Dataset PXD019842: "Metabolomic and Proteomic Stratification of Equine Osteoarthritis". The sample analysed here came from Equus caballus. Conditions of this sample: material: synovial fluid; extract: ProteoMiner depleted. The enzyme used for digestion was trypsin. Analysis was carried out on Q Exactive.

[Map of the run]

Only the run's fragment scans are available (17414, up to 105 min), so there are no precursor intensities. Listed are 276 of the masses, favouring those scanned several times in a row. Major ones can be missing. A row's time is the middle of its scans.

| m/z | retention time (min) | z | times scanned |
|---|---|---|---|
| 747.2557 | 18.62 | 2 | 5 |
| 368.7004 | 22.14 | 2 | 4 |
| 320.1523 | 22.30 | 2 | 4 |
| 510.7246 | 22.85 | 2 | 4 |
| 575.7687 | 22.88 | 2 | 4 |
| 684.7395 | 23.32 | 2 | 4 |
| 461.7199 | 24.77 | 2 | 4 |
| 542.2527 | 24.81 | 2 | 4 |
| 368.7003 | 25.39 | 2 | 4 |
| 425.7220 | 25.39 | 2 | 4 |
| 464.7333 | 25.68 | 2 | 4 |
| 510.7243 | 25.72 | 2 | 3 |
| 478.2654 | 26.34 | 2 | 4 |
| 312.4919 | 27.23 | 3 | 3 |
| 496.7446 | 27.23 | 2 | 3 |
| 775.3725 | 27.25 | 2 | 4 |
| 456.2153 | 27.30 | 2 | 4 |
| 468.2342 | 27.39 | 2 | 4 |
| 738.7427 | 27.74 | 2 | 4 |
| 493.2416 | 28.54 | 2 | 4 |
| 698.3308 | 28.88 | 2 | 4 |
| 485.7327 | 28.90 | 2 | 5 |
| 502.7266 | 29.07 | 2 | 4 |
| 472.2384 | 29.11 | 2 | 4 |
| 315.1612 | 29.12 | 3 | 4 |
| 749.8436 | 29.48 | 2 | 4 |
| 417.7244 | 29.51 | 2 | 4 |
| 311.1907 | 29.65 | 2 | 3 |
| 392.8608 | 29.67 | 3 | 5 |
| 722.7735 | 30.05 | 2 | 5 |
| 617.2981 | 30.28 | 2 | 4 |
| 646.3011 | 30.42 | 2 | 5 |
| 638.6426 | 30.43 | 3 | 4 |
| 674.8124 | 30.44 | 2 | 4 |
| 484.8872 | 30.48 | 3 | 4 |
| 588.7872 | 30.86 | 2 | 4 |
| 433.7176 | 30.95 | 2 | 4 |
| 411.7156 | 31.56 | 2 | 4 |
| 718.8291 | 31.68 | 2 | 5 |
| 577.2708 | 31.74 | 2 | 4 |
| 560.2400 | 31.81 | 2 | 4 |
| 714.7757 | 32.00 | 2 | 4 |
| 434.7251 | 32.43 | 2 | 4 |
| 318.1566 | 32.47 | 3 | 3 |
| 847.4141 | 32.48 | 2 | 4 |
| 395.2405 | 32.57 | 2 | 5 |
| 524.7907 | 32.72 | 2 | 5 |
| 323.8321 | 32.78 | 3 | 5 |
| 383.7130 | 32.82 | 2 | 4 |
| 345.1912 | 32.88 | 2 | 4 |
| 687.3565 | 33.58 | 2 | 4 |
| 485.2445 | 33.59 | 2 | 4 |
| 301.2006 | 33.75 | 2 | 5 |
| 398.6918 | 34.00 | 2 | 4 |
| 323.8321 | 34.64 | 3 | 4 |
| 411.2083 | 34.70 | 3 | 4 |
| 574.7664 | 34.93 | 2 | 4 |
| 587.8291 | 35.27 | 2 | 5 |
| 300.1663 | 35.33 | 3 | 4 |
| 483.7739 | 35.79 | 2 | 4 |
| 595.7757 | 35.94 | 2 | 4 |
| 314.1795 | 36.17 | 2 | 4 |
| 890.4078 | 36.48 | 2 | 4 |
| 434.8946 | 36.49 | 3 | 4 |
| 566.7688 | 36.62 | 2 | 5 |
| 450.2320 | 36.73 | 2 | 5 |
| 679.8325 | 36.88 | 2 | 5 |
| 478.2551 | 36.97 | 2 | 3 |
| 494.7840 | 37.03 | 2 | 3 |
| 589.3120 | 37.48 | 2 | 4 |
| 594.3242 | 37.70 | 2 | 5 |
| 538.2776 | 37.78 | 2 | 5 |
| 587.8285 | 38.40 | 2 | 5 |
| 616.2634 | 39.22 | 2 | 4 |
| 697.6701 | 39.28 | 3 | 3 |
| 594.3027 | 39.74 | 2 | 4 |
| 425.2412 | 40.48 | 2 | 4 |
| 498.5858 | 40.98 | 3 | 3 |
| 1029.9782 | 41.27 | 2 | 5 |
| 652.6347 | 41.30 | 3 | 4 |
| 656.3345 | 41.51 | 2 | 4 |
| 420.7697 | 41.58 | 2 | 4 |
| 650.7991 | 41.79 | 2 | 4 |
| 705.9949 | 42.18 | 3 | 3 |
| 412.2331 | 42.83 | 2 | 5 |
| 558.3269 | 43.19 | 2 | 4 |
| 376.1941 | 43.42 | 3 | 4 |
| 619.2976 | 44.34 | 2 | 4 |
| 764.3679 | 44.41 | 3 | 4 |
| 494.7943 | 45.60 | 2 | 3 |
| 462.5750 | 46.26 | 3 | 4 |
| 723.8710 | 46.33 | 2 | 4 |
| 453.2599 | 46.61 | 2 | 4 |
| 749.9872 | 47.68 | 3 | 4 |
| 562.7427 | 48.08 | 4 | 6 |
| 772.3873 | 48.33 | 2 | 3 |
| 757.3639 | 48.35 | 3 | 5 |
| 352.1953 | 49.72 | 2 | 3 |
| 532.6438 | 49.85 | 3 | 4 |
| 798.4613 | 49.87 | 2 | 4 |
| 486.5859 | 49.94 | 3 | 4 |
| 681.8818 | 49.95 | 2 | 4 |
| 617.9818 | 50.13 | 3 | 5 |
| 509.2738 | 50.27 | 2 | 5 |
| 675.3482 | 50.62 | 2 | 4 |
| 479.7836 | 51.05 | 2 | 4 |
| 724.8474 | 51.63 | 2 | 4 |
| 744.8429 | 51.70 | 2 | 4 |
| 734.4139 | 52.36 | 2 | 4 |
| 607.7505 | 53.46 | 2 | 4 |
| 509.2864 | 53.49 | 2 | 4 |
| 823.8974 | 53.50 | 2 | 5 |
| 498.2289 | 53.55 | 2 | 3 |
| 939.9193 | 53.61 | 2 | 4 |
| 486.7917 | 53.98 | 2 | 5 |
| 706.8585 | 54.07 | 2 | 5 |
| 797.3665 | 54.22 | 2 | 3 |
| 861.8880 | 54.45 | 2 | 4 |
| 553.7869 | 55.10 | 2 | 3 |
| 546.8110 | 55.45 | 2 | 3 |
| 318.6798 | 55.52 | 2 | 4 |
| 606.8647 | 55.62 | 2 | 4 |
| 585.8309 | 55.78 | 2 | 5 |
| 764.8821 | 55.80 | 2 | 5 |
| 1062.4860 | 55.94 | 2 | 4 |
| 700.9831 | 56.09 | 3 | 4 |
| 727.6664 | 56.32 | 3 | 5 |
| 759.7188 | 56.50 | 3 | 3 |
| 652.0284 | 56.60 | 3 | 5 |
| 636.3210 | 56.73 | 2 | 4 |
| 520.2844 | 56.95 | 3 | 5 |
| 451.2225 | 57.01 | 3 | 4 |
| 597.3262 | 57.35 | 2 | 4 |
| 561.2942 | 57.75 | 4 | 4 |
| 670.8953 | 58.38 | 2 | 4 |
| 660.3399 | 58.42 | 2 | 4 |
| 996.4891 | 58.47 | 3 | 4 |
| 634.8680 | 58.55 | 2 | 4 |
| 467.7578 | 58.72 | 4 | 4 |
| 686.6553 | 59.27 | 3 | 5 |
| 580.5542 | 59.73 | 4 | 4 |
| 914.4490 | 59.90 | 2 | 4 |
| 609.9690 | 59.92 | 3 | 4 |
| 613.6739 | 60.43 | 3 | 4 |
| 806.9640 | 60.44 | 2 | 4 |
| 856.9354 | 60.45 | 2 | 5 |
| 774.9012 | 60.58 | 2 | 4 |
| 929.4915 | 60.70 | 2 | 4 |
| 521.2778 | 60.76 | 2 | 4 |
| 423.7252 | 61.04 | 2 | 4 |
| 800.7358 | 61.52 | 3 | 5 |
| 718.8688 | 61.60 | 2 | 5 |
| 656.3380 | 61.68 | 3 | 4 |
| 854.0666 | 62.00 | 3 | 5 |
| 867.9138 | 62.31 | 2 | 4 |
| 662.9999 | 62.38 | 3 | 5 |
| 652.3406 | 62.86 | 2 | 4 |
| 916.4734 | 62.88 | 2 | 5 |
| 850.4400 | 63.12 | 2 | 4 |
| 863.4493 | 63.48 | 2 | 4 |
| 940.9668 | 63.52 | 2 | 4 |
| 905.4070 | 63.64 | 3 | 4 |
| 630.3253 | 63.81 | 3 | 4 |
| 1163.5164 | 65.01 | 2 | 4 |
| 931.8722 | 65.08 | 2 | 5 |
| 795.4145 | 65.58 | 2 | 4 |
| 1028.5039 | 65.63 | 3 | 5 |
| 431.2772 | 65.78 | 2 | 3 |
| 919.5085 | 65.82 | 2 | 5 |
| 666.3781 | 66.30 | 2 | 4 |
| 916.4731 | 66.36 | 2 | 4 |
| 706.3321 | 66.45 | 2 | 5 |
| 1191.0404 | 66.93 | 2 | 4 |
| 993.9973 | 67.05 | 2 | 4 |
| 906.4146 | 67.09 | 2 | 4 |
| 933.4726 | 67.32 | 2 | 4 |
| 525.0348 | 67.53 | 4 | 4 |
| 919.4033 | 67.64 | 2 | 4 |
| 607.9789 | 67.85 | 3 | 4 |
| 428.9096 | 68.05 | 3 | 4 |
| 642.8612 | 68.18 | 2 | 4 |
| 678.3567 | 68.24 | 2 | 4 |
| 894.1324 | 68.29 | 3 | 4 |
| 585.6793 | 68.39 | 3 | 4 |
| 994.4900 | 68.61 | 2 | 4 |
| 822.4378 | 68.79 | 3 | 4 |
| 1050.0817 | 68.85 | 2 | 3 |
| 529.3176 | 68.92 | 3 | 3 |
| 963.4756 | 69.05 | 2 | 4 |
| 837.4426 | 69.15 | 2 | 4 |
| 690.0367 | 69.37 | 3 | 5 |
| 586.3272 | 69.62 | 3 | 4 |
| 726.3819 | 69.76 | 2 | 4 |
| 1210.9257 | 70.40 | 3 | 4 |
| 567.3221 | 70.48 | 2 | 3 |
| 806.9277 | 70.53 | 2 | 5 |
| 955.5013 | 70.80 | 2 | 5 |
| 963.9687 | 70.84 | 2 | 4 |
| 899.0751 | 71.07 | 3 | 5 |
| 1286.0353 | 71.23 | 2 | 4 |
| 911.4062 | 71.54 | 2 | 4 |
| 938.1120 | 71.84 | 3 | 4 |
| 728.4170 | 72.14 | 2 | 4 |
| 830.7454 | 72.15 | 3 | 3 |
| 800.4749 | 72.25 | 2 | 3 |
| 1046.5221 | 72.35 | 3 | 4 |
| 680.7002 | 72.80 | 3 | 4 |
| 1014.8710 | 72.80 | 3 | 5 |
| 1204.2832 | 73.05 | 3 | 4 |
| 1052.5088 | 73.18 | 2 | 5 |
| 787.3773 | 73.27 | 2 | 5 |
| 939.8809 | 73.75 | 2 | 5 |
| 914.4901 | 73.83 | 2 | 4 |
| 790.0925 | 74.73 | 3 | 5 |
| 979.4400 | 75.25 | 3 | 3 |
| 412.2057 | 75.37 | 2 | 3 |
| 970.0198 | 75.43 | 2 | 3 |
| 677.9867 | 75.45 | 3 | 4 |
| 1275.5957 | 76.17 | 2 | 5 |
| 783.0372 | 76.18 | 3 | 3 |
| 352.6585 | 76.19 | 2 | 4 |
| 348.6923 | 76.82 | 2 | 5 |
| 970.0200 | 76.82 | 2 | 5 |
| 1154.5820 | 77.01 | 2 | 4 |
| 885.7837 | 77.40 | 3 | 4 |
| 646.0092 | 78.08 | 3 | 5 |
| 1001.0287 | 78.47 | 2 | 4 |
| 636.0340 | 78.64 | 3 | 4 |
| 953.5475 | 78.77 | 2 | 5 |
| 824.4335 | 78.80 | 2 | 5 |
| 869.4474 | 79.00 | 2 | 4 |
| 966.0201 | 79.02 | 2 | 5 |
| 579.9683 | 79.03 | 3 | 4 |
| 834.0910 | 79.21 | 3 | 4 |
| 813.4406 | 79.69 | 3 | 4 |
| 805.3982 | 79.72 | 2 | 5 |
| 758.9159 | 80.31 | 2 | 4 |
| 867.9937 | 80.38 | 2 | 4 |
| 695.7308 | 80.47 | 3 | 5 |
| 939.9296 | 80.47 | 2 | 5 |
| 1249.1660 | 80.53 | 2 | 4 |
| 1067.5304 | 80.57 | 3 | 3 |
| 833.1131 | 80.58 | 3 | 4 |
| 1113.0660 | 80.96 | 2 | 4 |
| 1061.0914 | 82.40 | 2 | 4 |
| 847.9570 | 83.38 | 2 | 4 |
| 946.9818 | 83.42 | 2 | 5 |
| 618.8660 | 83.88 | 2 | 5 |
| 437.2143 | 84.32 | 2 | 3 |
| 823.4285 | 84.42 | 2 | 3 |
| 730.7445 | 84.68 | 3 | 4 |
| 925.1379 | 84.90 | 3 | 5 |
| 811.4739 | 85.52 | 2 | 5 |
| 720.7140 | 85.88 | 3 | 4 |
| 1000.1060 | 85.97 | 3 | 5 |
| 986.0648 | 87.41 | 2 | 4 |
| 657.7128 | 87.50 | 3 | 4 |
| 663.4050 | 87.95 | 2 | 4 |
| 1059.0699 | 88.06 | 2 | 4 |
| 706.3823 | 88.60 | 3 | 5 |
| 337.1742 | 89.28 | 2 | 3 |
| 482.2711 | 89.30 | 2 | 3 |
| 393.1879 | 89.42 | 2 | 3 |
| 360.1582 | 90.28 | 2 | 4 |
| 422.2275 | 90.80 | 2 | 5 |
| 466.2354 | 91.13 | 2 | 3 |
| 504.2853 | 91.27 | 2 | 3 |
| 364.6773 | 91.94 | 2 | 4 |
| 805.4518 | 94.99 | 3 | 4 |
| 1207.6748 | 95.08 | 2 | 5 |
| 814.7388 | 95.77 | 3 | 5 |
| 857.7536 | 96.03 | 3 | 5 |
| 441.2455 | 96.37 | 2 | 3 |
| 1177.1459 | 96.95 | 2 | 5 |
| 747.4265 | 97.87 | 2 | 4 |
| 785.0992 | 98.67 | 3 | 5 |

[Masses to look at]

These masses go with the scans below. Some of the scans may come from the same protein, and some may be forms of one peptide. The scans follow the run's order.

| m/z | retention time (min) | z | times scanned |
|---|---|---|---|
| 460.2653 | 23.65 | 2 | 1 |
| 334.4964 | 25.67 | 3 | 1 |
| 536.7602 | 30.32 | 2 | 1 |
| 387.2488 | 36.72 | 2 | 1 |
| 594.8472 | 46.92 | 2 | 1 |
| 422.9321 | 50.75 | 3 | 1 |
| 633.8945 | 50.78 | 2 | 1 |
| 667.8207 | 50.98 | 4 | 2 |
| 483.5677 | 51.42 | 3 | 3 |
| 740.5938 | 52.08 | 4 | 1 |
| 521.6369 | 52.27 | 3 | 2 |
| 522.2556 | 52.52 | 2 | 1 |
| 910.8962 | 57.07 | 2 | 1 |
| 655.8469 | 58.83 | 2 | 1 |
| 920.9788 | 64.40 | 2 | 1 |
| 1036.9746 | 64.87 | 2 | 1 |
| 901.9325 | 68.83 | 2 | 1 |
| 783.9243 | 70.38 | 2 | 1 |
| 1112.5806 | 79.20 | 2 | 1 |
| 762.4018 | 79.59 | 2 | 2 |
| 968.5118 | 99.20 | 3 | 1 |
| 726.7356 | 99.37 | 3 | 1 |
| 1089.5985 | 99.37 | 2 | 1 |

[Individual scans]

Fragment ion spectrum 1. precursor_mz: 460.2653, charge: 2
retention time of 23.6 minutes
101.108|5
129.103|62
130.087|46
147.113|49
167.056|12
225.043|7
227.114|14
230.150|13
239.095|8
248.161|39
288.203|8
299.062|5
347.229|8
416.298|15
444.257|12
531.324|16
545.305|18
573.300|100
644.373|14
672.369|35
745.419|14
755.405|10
Sequences that fit:
1. SRTVEVTK [99%]
Protein: Aldo-keto reductase family 1 member C23-like protein (PGFS, Q6W8P9)
Peak annotations: 101.108: K immonium; 129.103: y1-H2O; 130.087: y1-NH3; 147.113: y1; 227.114: b2-NH3; 230.150: y2-H2O; 248.161: y2; 347.229: y3; 444.257: b4; 545.305: a5; 573.300: b5; 644.373: a6; 672.369: b6; 755.405: b7-H2O

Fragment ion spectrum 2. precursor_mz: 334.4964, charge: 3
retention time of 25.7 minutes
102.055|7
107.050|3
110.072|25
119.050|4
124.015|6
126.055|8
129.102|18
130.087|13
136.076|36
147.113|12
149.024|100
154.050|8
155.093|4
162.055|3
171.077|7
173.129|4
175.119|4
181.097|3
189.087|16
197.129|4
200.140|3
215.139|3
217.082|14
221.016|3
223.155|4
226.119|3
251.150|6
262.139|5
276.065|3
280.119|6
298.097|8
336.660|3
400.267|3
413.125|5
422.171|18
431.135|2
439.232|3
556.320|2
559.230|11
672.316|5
Sequences that fit:
1. LSELHC[Carbamidomethyl]DK [99%]
Protein: Hemoglobin subunit beta (HBB, P02062) (or a close relative)
Peak annotations: 102.055: E immonium; 110.072: H immonium; 129.102: y1-H2O; 130.087: y1-NH3; 147.113: y1; 173.129: a2; 262.139: y2; 280.119: y4^2+; 336.660: y5^2+; 413.125: internal HC[Carbamidomethyl]D; 422.171: y3; 559.230: y4; 672.316: y5

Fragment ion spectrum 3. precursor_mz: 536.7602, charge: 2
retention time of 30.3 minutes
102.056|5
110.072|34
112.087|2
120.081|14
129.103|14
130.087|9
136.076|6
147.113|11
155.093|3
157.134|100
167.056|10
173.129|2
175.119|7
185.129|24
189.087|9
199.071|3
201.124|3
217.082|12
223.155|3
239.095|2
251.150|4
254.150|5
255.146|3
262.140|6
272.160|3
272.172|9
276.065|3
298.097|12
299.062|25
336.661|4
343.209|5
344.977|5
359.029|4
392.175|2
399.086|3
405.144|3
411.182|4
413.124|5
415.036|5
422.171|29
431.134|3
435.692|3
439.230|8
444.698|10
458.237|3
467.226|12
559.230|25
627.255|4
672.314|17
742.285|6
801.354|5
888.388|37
Compared with scan 2, this peptide measures about 71.04 Da heavier. The peaks in common include that scan's y1, y2, y3, y4, y5 and y5^2+.
Sequences that fit:
1. ALSELHC[Carbamidomethyl]DK [99%]
Protein: Hemoglobin subunit beta (HBB, P02062) (or a close relative)
Peak annotations: 102.056: E immonium; 110.072: H immonium; 129.103: y1-H2O; 130.087: y1-NH3; 147.113: y1; 157.134: a2; 173.129: internal LS-CO; 185.129: b2; 189.087: internal SE-CO; 199.071: internal SE-H2O; 201.124: internal LS; 217.082: internal SE; 223.155: internal LH-CO; 251.150: internal LH; 254.150: b3-H2O; 262.140: y2; 272.160: b3; 276.065: internal C[Carbamidomethyl]D; 298.097: internal HC[Carbamidomethyl]; 336.661: y5^2+; 392.175: y6-H2O^2+; 405.144: y3-NH3; 411.182: internal LHC[Carbamidomethyl]; 413.124: internal HC[Carbamidomethyl]D; 422.171: y3; 435.692: y7-H2O^2+; 444.698: y7^2+; 467.226: internal SELH; 559.230: y4; 672.314: y5; 801.354: y6; 888.388: y7

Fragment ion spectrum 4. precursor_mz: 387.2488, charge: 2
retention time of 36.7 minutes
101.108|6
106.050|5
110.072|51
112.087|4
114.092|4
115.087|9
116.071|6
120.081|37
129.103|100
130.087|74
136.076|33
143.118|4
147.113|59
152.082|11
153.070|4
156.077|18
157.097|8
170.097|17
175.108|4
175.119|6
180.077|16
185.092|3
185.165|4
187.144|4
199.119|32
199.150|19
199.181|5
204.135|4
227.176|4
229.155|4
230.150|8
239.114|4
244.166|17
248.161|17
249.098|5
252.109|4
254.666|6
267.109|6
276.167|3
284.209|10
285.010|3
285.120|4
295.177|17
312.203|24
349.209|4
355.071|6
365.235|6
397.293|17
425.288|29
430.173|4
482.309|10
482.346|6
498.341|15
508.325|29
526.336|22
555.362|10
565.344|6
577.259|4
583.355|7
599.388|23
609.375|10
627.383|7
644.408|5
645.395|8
Sequences that fit:
1. KKAPTTK [80%]
Protein: Tudor domain-containing protein 3 (TDRD3, F7DT81), if the peptide is right
Peak annotations: 101.108: a1; 129.103: y1-H2O; 130.087: y1-NH3; 147.113: y1; 230.150: y2-H2O; 248.161: y2; 254.666: b5-H2O^2+; 349.209: y3; 397.293: a4; 425.288: b4; 498.341: a5; 508.325: b5-H2O; 526.336: b5; 599.388: a6; 609.375: b6-H2O; 627.383: b6; 645.395: y6

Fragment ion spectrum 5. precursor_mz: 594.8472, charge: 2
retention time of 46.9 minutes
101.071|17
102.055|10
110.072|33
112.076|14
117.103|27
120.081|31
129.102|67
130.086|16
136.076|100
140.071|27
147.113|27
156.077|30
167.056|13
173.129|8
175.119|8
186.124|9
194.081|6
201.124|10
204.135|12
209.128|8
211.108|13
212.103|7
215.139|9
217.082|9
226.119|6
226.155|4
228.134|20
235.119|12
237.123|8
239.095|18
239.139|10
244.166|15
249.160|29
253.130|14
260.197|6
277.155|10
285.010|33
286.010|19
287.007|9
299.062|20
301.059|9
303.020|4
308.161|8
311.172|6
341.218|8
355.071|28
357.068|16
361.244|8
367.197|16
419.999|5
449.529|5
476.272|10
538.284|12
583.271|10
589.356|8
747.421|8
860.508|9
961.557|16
Sequences that fit:
1. VQTLSAIDTIK [99%]
Protein: Galectin (LGALSL, F6QJF1)
Peak annotations: 101.071: Q immonium; 129.102: y1-H2O; 130.086: y1-NH3; 147.113: y1; 211.108: b2-NH3; 228.134: b2; 260.197: y2; 311.172: b3-H2O; 361.244: y3; 476.272: y4; 589.356: y5; 747.421: y7; 860.508: y8; 961.557: y9

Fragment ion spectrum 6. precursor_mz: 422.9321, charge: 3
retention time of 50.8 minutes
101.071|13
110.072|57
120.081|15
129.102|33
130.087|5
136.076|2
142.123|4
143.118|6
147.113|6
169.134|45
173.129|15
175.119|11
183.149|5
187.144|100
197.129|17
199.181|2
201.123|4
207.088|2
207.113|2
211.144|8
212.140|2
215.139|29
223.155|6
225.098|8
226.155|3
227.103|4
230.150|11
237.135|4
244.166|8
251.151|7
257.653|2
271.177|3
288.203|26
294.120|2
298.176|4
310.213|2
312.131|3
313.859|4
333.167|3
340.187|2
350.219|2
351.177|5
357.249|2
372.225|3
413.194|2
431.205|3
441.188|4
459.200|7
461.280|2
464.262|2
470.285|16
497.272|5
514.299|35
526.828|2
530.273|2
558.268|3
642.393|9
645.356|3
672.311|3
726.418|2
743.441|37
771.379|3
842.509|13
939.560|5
Sequences that fit:
1. TLLPVTKPEIR [99%]
Protein: Complement C5 (C5, A0A9L0RMF3)
Peak annotations: 173.129: internal VT-CO; 175.119: y1; 183.149: internal LP-CO; 187.144: a2; 197.129: b2-H2O; 201.123: internal VT; 211.144: internal LP; 212.140: internal TK-H2O; 215.139: b2; 226.155: internal KP; 227.103: internal PE; 230.150: internal TK; 257.653: y4^2+; 271.177: y2-NH3; 288.203: y2; 298.176: internal PVT; 310.213: b3-H2O; 313.859: y8^3+; 340.187: internal PEI; 372.225: y6^2+; 461.280: y8-H2O^2+; 470.285: y8^2+; 497.272: y4-NH3; 514.299: y4; 526.828: y9^2+; 642.393: y5; 726.418: y6-NH3; 743.441: y6; 842.509: y7; 939.560: y8
Another precursor seems to contribute: HSSFVNVHLPK (3+), giving 147.113: y1; 225.098: b2; 244.166: y2; 312.131: b3; 357.249: y3; 459.200: b4; 558.268: b5; 672.311: b6; 771.379: b7

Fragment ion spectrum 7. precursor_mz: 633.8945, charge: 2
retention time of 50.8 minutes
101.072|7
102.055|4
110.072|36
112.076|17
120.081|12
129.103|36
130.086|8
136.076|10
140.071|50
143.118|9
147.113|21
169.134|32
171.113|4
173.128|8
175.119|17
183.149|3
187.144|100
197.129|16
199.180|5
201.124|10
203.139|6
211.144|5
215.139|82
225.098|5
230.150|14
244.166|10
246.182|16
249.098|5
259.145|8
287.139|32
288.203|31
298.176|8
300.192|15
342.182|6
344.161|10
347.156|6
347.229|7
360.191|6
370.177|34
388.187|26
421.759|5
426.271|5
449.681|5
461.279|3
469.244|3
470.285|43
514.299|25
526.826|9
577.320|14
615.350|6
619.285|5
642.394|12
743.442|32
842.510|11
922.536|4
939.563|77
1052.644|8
Same neutral mass as scan 6, in a different charge state and at about the same time. The peaks in common include that scan's y2, y4, y5, y6, y7, y8, y8^2+ and y9^2+.
Sequences that fit:
1. TLLPVTKPEIR [99%]
Protein: Complement C5 (C5, A0A9L0RMF3)
Peak annotations: 102.055: E immonium; 173.128: internal VT-CO; 175.119: y1; 183.149: internal LP-CO; 187.144: a2; 197.129: b2-H2O; 201.124: internal VT; 211.144: internal LP; 215.139: b2; 230.150: internal TK; 288.203: y2; 298.176: internal PVT; 421.759: y7^2+; 426.271: internal PVTK; 461.279: y8-H2O^2+; 470.285: y8^2+; 514.299: y4; 526.826: y9^2+; 642.394: y5; 743.442: y6; 842.510: y7; 922.536: y8-NH3; 939.563: y8; 1052.644: y9

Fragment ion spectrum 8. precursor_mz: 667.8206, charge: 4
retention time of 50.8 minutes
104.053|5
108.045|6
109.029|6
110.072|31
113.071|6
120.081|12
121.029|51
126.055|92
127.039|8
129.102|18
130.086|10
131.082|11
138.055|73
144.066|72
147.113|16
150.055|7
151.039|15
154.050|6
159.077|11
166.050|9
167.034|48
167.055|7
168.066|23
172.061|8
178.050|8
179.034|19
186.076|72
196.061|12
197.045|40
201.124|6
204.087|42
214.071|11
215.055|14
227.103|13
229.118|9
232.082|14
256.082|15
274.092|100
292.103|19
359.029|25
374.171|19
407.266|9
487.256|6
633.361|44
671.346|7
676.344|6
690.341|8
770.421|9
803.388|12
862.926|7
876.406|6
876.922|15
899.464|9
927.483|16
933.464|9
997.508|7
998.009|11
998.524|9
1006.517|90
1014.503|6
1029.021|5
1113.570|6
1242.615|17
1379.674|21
Sequences that fit:
1. ASPTRPSSMVVEHPEFLK with O-linked sugar of composition HexNAc1Hex1NeuAc1 (+656.228 Da) (unlocalised) [90%]
Protein: Gelsolin (GSN, A0A9L0TSS0)
Peak annotations: 104.053: M immonium; 110.072: H immonium; 120.081: F immonium; 129.102: y1-H2O; 130.086: y1-NH3; 131.082: a2; 138.055: HexNAc fragment oxonium; 144.066: HexNAc fragment oxonium; 147.113: y1; 159.077: b2; 168.066: HexNAc-2H2O oxonium; 186.076: HexNAc-H2O oxonium; 201.124: internal VE-CO; 204.087: HexNAc oxonium; 227.103: internal PE; 229.118: internal VE; 274.092: NeuAc-H2O oxonium; 292.103: NeuAc oxonium; 374.171: internal PEF; 407.266: y3; 487.256: internal PEFL; 633.361: y5; 671.346: Y0^3+; 690.341: b13^2+; 770.421: y6; 803.388: b15^2+; 876.922: b16^2+; 899.464: y7; 927.483: y16^2+; 933.464: b17^2+; 998.524: y8; 1006.517: Y0^2+; 1014.503: b10; 1113.570: b11; 1242.615: b12; 1379.674: b13

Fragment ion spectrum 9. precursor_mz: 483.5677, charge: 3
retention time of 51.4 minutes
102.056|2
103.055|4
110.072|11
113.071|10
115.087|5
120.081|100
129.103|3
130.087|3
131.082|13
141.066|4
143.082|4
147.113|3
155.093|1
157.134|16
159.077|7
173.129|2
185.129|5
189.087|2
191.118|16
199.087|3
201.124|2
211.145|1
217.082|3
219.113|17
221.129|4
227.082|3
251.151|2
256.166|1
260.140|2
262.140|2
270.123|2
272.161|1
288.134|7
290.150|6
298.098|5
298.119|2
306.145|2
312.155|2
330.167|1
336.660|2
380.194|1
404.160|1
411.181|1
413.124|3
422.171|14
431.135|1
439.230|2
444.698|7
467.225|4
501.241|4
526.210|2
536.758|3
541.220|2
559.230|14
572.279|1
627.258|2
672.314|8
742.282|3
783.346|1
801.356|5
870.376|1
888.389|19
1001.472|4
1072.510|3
Compared with scan 3, the neutral mass is about 376.18 Da heavier. Recurring here: scan 3's y2, y3, y4, y5, y5^2+, y6, y7 and y7^2+.
Sequences that fit:
1. GTFAALSELHC[Carbamidomethyl]DK [99%]
Protein: Hemoglobin subunit beta (HBB, P02062) (or a close relative)
Peak annotations: 102.056: E immonium; 110.072: H immonium; 115.087: internal AA-CO; 120.081: F immonium; 129.103: y1-H2O; 130.087: y1-NH3; 131.082: a2; 141.066: b2-H2O; 143.082: internal AA; 147.113: y1; 157.134: internal AL-CO; 159.077: b2; 173.129: internal LS-CO; 185.129: internal AL; 189.087: internal SE-CO; 191.118: internal FA-CO; 201.124: internal LS; 217.082: internal SE; 219.113: internal FA; 251.151: internal LH; 256.166: internal AAL; 262.140: y2; 272.161: internal ALS; 288.134: b3-H2O; 290.150: internal FAA; 298.098: internal HC[Carbamidomethyl]; 306.145: b3; 312.155: internal LSE-H2O; 330.167: internal LSE; 336.660: y5^2+; 380.194: internal ELH; 404.160: y3-H2O; 411.181: internal LHC[Carbamidomethyl]; 413.124: internal HC[Carbamidomethyl]D; 422.171: y3; 444.698: y7^2+; 467.225: internal SELH; 501.241: y8^2+; 526.210: internal LHC[Carbamidomethyl]D; 536.758: y9^2+; 541.220: y4-H2O; 559.230: y4; 572.279: y10^2+; 672.314: y5; 783.346: y6-H2O; 801.356: y6; 870.376: y7-H2O; 888.389: y7; 1001.472: y8; 1072.510: y9

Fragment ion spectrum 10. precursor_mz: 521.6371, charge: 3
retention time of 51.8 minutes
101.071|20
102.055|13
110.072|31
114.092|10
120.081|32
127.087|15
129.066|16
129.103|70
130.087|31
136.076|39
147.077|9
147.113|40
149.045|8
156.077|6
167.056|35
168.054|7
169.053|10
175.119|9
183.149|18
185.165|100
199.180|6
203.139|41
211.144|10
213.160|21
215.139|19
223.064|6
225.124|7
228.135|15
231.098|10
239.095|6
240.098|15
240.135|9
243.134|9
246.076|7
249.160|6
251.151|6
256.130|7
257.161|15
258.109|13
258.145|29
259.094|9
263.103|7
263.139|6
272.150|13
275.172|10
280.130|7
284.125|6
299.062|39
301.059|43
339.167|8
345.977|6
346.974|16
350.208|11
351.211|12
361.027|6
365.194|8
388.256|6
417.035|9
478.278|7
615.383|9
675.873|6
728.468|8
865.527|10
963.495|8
Sequences that fit:
1. VIEQ[Deamidated]VQHINLLQK [55%]
2. VIEQVQ[Deamidated]HINLLQK [40%]
The doubt is over which residue is modified.
Protein: Fibrinogen alpha chain (FGA, A0A3Q2HTG2)
Peak annotations (first sequence): 101.071: Q immonium; 102.055: E immonium; 110.072: H immonium; 129.103: y1-H2O; 130.087: y1-NH3; 147.113: y1; 185.165: a2; 213.160: b2; 257.161: y2-H2O; 258.145: y2-NH3; 275.172: y2; 365.194: internal VQH; 388.256: y3; 478.278: internal VQHI; 615.383: y5; 675.873: y11^2+; 728.468: y6; 865.527: y7

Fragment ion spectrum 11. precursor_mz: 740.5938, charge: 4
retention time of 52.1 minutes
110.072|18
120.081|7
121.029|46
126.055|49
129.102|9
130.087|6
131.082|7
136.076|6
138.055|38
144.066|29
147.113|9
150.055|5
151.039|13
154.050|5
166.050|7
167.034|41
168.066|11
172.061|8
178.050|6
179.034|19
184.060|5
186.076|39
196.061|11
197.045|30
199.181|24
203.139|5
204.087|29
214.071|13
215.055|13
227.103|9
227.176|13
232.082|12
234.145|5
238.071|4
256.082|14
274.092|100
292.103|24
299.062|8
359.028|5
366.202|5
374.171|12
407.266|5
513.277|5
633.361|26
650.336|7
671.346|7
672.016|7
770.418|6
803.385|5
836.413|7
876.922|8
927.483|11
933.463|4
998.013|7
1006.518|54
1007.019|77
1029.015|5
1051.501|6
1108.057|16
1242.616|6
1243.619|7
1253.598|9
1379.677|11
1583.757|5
Sequences that fit:
1. ASPTRPSSMVVEHPEFLK, carrying O-linked sugar of composition HexNAc1Hex1NeuAc2 (+947.323 Da) at an undetermined site [90%]
Protein: Gelsolin (GSN, A0A9L0TSS0)
Peak annotations: 110.072: H immonium; 120.081: F immonium; 129.102: y1-H2O; 130.087: y1-NH3; 131.082: a2; 138.055: HexNAc fragment oxonium; 144.066: HexNAc fragment oxonium; 147.113: y1; 168.066: HexNAc-2H2O oxonium; 186.076: HexNAc-H2O oxonium; 204.087: HexNAc oxonium; 227.103: internal PE; 274.092: NeuAc-H2O oxonium; 292.103: NeuAc oxonium; 374.171: internal PEF; 407.266: y3; 513.277: b5; 633.361: y5; 671.346: Y0^3+; 770.418: y6; 803.385: b15^2+; 876.922: b16^2+; 927.483: y16^2+; 933.463: b17^2+; 1006.518: Y0^2+; 1007.019: Y0^2+ isotope; 1108.057: Y1^2+; 1242.616: b12; 1243.619: b12 isotope; 1379.677: b13

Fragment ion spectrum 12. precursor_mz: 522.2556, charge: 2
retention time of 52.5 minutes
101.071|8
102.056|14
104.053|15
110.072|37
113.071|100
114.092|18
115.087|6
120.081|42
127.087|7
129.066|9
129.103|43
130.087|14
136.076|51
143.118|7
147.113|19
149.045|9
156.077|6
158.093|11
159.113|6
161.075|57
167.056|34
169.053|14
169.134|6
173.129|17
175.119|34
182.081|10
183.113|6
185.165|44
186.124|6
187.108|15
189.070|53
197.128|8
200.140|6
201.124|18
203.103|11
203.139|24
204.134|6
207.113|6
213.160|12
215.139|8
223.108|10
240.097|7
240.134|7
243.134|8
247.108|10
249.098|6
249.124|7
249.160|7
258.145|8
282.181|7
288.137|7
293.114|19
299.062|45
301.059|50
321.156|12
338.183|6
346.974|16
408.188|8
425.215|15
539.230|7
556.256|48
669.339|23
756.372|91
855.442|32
Sequences that fit:
1. GMVSIMSYR [99%]
Protein: Complement C5 (C5, A0A9L0RMF3)
Peak annotations: 104.053: M immonium; 136.076: Y immonium; 158.093: y1-NH3; 161.075: a2; 175.119: y1; 189.070: b2; 288.137: b3; 321.156: y2-NH3; 338.183: y2; 408.188: y3-NH3; 425.215: y3; 539.230: y4-NH3; 556.256: y4; 669.339: y5; 756.372: y6; 855.442: y7

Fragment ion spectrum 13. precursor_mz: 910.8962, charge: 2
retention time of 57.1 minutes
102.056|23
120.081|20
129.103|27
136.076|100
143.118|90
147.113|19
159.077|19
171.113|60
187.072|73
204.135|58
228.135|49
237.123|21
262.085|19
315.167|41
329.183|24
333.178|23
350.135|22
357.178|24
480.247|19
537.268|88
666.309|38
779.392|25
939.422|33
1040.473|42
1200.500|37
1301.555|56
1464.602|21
Sequences that fit:
1. GLGEYTC[Carbamidomethyl]TC[Carbamidomethyl]LEGFEGK [99%]
Protein: Coagulation factor X (F10, F6TDH5)
Peak annotations: 102.056: E immonium; 120.081: F immonium; 129.103: y1-H2O; 136.076: Y immonium; 143.118: a2; 147.113: y1; 159.077: internal GE-CO; 171.113: b2; 187.072: internal GE; 204.135: y2; 228.135: b3; 262.085: internal TC[Carbamidomethyl]; 315.167: y3-H2O; 329.183: a4; 333.178: y3; 350.135: internal GEY; 357.178: b4; 480.247: y4; 537.268: y5; 666.309: y6; 779.392: y7; 939.422: y8; 1040.473: y9; 1200.500: y10; 1301.555: y11; 1464.602: y12

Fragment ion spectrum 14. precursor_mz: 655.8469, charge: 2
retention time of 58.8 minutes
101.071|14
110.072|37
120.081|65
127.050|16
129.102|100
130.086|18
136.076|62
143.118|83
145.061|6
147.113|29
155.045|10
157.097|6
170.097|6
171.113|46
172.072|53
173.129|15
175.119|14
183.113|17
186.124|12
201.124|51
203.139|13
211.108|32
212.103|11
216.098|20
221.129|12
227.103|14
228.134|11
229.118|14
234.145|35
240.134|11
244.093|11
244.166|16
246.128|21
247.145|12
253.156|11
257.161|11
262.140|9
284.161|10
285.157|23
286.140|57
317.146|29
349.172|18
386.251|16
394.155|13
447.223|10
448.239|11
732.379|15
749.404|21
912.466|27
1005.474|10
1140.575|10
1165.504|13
Sequences that fit:
1. GIDIYSLTVDSK [99%]
Protein: Inter-alpha-trypsin inhibitor heavy chain 4 (ITIH4, A0A3Q2H3F6)
Peak annotations: 129.102: y1-H2O; 130.086: y1-NH3; 136.076: Y immonium; 143.118: a2; 147.113: y1; 171.113: b2; 234.145: y2; 286.140: b3; 349.172: y3; 448.239: y4; 732.379: y7-NH3; 749.404: y7; 912.466: y8; 1140.575: y10

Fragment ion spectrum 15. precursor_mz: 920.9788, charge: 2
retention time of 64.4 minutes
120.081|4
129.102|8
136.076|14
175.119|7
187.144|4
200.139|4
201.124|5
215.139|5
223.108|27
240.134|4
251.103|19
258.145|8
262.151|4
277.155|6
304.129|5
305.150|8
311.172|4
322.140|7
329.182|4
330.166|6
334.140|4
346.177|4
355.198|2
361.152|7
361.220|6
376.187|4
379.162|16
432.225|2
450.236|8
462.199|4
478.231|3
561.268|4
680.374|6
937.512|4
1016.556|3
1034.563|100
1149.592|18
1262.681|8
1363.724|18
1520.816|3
Sequences that fit:
1. SYAGVTLDPSGIYGVVSR [99%]
Protein: Complement C5 (C5, A0A9L0RMF3)
Peak annotations: 136.076: Y immonium; 175.119: y1; 187.144: internal TL-CO; 201.124: internal VT; 215.139: internal TL; 223.108: a2; 240.134: internal GVT-H2O; 251.103: b2; 258.145: internal GVT; 262.151: y2; 277.155: internal IY; 304.129: b3-H2O; 322.140: b3; 329.182: internal AGVT; 330.166: internal TLD; 355.198: internal PSGI; 361.152: b4-H2O; 361.220: y3; 379.162: b4; 450.236: a5; 478.231: b5; 561.268: b6-H2O; 680.374: y6; 937.512: y9; 1016.556: y10-H2O; 1034.563: y10; 1149.592: y11; 1262.681: y12; 1363.724: y13

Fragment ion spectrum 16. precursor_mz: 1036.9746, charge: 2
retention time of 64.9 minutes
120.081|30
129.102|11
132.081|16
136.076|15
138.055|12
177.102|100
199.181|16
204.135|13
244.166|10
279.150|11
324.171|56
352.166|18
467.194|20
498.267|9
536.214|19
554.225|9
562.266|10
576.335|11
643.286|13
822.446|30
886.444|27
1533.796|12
Sequences that fit:
1. [Carbamidomethyl]-FFDSFGDLSNPGAVM[Oxidation]GNPK [30%]
2. [Carbamidomethyl]-FFDSFGDLSNP[Oxidation]GAVMGNPK [5%]
The doubt is over which residue is modified.
Protein: Hemoglobin subunit beta (HBB, P02062) (or a close relative), if the peptide is right
Peak annotations (first sequence): 120.081: F immonium; 129.102: y1-H2O; 177.102: a1; 244.166: y2; 324.171: a2; 352.166: b2; 467.194: b3; 498.267: y5-CH4SO; 536.214: b4-H2O; 554.225: b4; 562.266: y5; 822.446: y9-CH4SO; 886.444: y9

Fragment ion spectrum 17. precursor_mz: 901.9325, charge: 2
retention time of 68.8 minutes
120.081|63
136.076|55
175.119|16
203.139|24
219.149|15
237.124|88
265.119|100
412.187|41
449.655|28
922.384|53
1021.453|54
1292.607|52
Sequences that fit:
1. TYFVTGIVSWGEGC[Carbamidomethyl]AR [90%]
Protein: Coagulation factor X (F10, F6TDH5)
Peak annotations: 120.081: F immonium; 136.076: Y immonium; 175.119: y1; 237.124: a2; 265.119: b2; 412.187: b3; 922.384: y8; 1021.453: y9; 1292.607: y12

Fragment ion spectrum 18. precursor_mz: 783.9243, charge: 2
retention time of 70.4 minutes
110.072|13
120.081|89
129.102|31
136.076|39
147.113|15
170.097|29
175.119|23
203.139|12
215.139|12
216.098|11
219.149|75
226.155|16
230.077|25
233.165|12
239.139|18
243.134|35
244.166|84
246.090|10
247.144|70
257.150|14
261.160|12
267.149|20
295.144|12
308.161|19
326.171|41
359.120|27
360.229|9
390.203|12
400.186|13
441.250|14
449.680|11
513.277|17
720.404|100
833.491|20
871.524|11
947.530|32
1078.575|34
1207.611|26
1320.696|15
Sequences that fit:
1. VFLEMNIPYSVVR [99%]
Protein: Complement C5 (C5, A0A9L0RMF3)
Peak annotations: 120.081: F immonium; 136.076: Y immonium; 175.119: y1; 215.139: internal LE-CO; 219.149: a2; 233.165: internal FL-CO; 243.134: internal LE; 246.090: internal MN; 247.144: b2; 261.160: internal FL; 360.229: b3; 390.203: internal FLE; 720.404: y6; 833.491: y7; 947.530: y8; 1078.575: y9; 1207.611: y10; 1320.696: y11

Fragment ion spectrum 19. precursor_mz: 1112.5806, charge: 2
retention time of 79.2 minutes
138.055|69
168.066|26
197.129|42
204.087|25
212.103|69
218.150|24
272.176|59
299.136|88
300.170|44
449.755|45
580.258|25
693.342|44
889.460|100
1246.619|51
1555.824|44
Sequences that fit:
1. WLAPNSPVLLEDPVLC[Carbamidomethyl]AMAK [90%]
Protein: Aldo-keto reductase family 1 member C23-like protein (PGFS, Q6W8P9)
Peak annotations: 197.129: internal PV; 212.103: internal PN; 218.150: y2; 272.176: a2; 299.136: internal PNS; 300.170: b2; 580.258: y5; 693.342: y6; 889.460: y8; 1246.619: y11; 1555.824: y14

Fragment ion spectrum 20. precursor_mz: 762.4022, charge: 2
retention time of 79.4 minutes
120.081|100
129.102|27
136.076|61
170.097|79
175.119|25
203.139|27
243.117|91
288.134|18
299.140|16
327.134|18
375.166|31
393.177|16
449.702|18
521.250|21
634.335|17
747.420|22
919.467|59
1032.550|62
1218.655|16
Sequences that fit:
1. ASFSVLGDILGSAMR [99%]
Protein: Alpha-2-macroglobulin (A2M, F6RI47)
Peak annotations: 120.081: F immonium; 175.119: y1; 288.134: b3-H2O; 375.166: b4-H2O; 393.177: b4; 521.250: y5; 634.335: y6; 747.420: y7; 919.467: y9; 1032.550: y10

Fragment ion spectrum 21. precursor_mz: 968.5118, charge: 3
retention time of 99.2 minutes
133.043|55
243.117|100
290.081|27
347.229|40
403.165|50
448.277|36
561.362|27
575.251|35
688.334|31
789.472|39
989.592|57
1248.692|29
Sequences that fit:
1. TAC[Carbamidomethyl]ELLGQLQAEVLEC[Carbamidomethyl]VSLVELTSLK [90%]
Protein: Adenine phosphoribosyltransferase (APRT, F6RHD5)
Peak annotations: 133.043: C(cam) immonium; 290.081: internal C[Carbamidomethyl]E; 347.229: y3; 403.165: internal C[Carbamidomethyl]EL; 448.277: y4; 561.362: y5; 575.251: b5; 688.334: b6; 789.472: y7; 989.592: y9; 1248.692: y11

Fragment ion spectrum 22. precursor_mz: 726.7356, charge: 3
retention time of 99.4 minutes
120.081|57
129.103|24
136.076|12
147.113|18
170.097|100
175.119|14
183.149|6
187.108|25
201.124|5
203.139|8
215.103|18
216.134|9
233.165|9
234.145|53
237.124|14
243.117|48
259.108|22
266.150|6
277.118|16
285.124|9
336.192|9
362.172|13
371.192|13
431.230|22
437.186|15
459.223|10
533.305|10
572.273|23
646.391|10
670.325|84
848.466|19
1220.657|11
Sequences that fit:
1. DVFISPVSISTALAMLSLGTR [90%]
Protein: Corticosteroid-binding globulin (SERPINA6, F7DRS2)
Peak annotations: 120.081: F immonium; 175.119: y1; 187.108: a2; 215.103: b2; 362.172: b3; 371.192: internal SPVS; 533.305: y5; 646.391: y6; 848.466: y8; 1220.657: y12

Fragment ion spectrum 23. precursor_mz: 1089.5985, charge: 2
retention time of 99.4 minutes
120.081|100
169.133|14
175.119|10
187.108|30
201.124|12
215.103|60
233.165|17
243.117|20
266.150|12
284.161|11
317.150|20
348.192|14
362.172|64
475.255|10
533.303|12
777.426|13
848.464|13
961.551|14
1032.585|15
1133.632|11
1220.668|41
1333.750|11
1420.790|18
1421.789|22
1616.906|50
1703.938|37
The same neutral mass as scan 22, at another charge and at about the same time. The peaks in common include scan 22's b2, b3, y1, y5, y8 and y12.
Sequences that fit:
1. DVFISPVSISTALAMLSLGTR [99%]
Protein: Corticosteroid-binding globulin (SERPINA6, F7DRS2)
Peak annotations: 120.081: F immonium; 175.119: y1; 187.108: a2; 201.124: internal IS; 215.103: b2; 266.150: internal SPV-H2O; 284.161: internal SPV; 348.192: internal FIS; 362.172: b3; 475.255: b4; 533.303: y5; 777.426: y7; 848.464: y8; 961.551: y9; 1032.585: y10; 1133.632: y11; 1220.668: y12; 1333.750: y13; 1420.790: y14; 1421.789: y14 isotope; 1616.906: y16; 1703.938: y17

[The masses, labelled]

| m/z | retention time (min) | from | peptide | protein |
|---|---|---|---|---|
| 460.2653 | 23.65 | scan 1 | SRTVEVTK | PGFS |
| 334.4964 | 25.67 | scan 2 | LSELHC[Carbamidomethyl]DK | HBB (or a close relative) |
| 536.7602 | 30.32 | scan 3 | ALSELHC[Carbamidomethyl]DK | HBB (or a close relative) |
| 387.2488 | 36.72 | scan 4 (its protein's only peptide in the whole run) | KKAPTTK (uncertain) | TDRD3, if the peptide is right (rests on one peptide) |
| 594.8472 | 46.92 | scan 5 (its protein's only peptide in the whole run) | VQTLSAIDTIK | LGALSL (rests on one peptide) |
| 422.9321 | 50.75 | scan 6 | TLLPVTKPEIR | Complement C5 (A0A9L0RMF3) |
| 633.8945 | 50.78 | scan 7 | TLLPVTKPEIR | Complement C5 (A0A9L0RMF3) |
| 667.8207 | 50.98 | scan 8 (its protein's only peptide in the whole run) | ASPTRPSSMVVEHPEFLK with O-linked sugar of composition HexNAc1Hex1NeuAc1 (+656.228 Da); the site is not settled | GSN (rests on one peptide) |
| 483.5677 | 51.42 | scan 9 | GTFAALSELHC[Carbamidomethyl]DK | HBB (or a close relative) |
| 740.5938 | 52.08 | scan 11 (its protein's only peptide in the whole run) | ASPTRPSSMVVEHPEFLK plus O-linked sugar of composition HexNAc1Hex1NeuAc2 (+947.323 Da), site not determined | GSN (rests on one peptide) |
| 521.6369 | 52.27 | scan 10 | VIEQ[Deamidated]VQHINLLQK (site uncertain) | FGA |
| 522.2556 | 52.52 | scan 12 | GMVSIMSYR | Complement C5 (A0A9L0RMF3) |
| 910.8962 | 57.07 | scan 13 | GLGEYTC[Carbamidomethyl]TC[Carbamidomethyl]LEGFEGK | F10 |
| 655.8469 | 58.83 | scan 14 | GIDIYSLTVDSK | ITIH4 |
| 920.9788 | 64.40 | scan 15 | SYAGVTLDPSGIYGVVSR | Complement C5 (A0A9L0RMF3) |
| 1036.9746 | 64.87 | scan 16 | [Carbamidomethyl]-FFDSFGDLSNPGAVM[Oxidation]GNPK (only a guess) | HBB (or a close relative), if the peptide is right |
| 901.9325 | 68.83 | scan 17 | TYFVTGIVSWGEGC[Carbamidomethyl]AR | F10 |
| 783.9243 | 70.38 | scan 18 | VFLEMNIPYSVVR | Complement C5 (A0A9L0RMF3) |
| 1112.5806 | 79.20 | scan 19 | WLAPNSPVLLEDPVLC[Carbamidomethyl]AMAK | PGFS |
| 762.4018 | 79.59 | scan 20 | ASFSVLGDILGSAMR | A2M |
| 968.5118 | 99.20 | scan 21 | TAC[Carbamidomethyl]ELLGQLQAEVLEC[Carbamidomethyl]VSLVELTSLK | APRT |
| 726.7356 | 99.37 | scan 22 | DVFISPVSISTALAMLSLGTR | SERPINA6 |
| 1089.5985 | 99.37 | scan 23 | DVFISPVSISTALAMLSLGTR | SERPINA6 |

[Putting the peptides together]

- Scans 1 and 19: 2 peptides of Aldo-keto reductase family 1 member C23-like protein (PGFS, Q6W8P9). These scans cover residues 32-39 and 227-246 of its 323 residues.
- Scans 2, 3 and 9: 3 peptides of Hemoglobin subunit beta (HBB, P02062). These scans cover residues 83-95 of its 146 residues. Scan 16 may belong here too.
- Scans 6, 7, 12, 15 and 18: 4 peptides of Complement C5 (C5, A0A9L0RMF3). These scans cover residues 756-766, 823-835, 938-955 and 1052-1060 of its 1679 residues.
- Scans 13 and 17: 2 peptides of Coagulation factor X (F10, F6TDH5). These scans cover residues 104-119 and 431-446 of its 485 residues.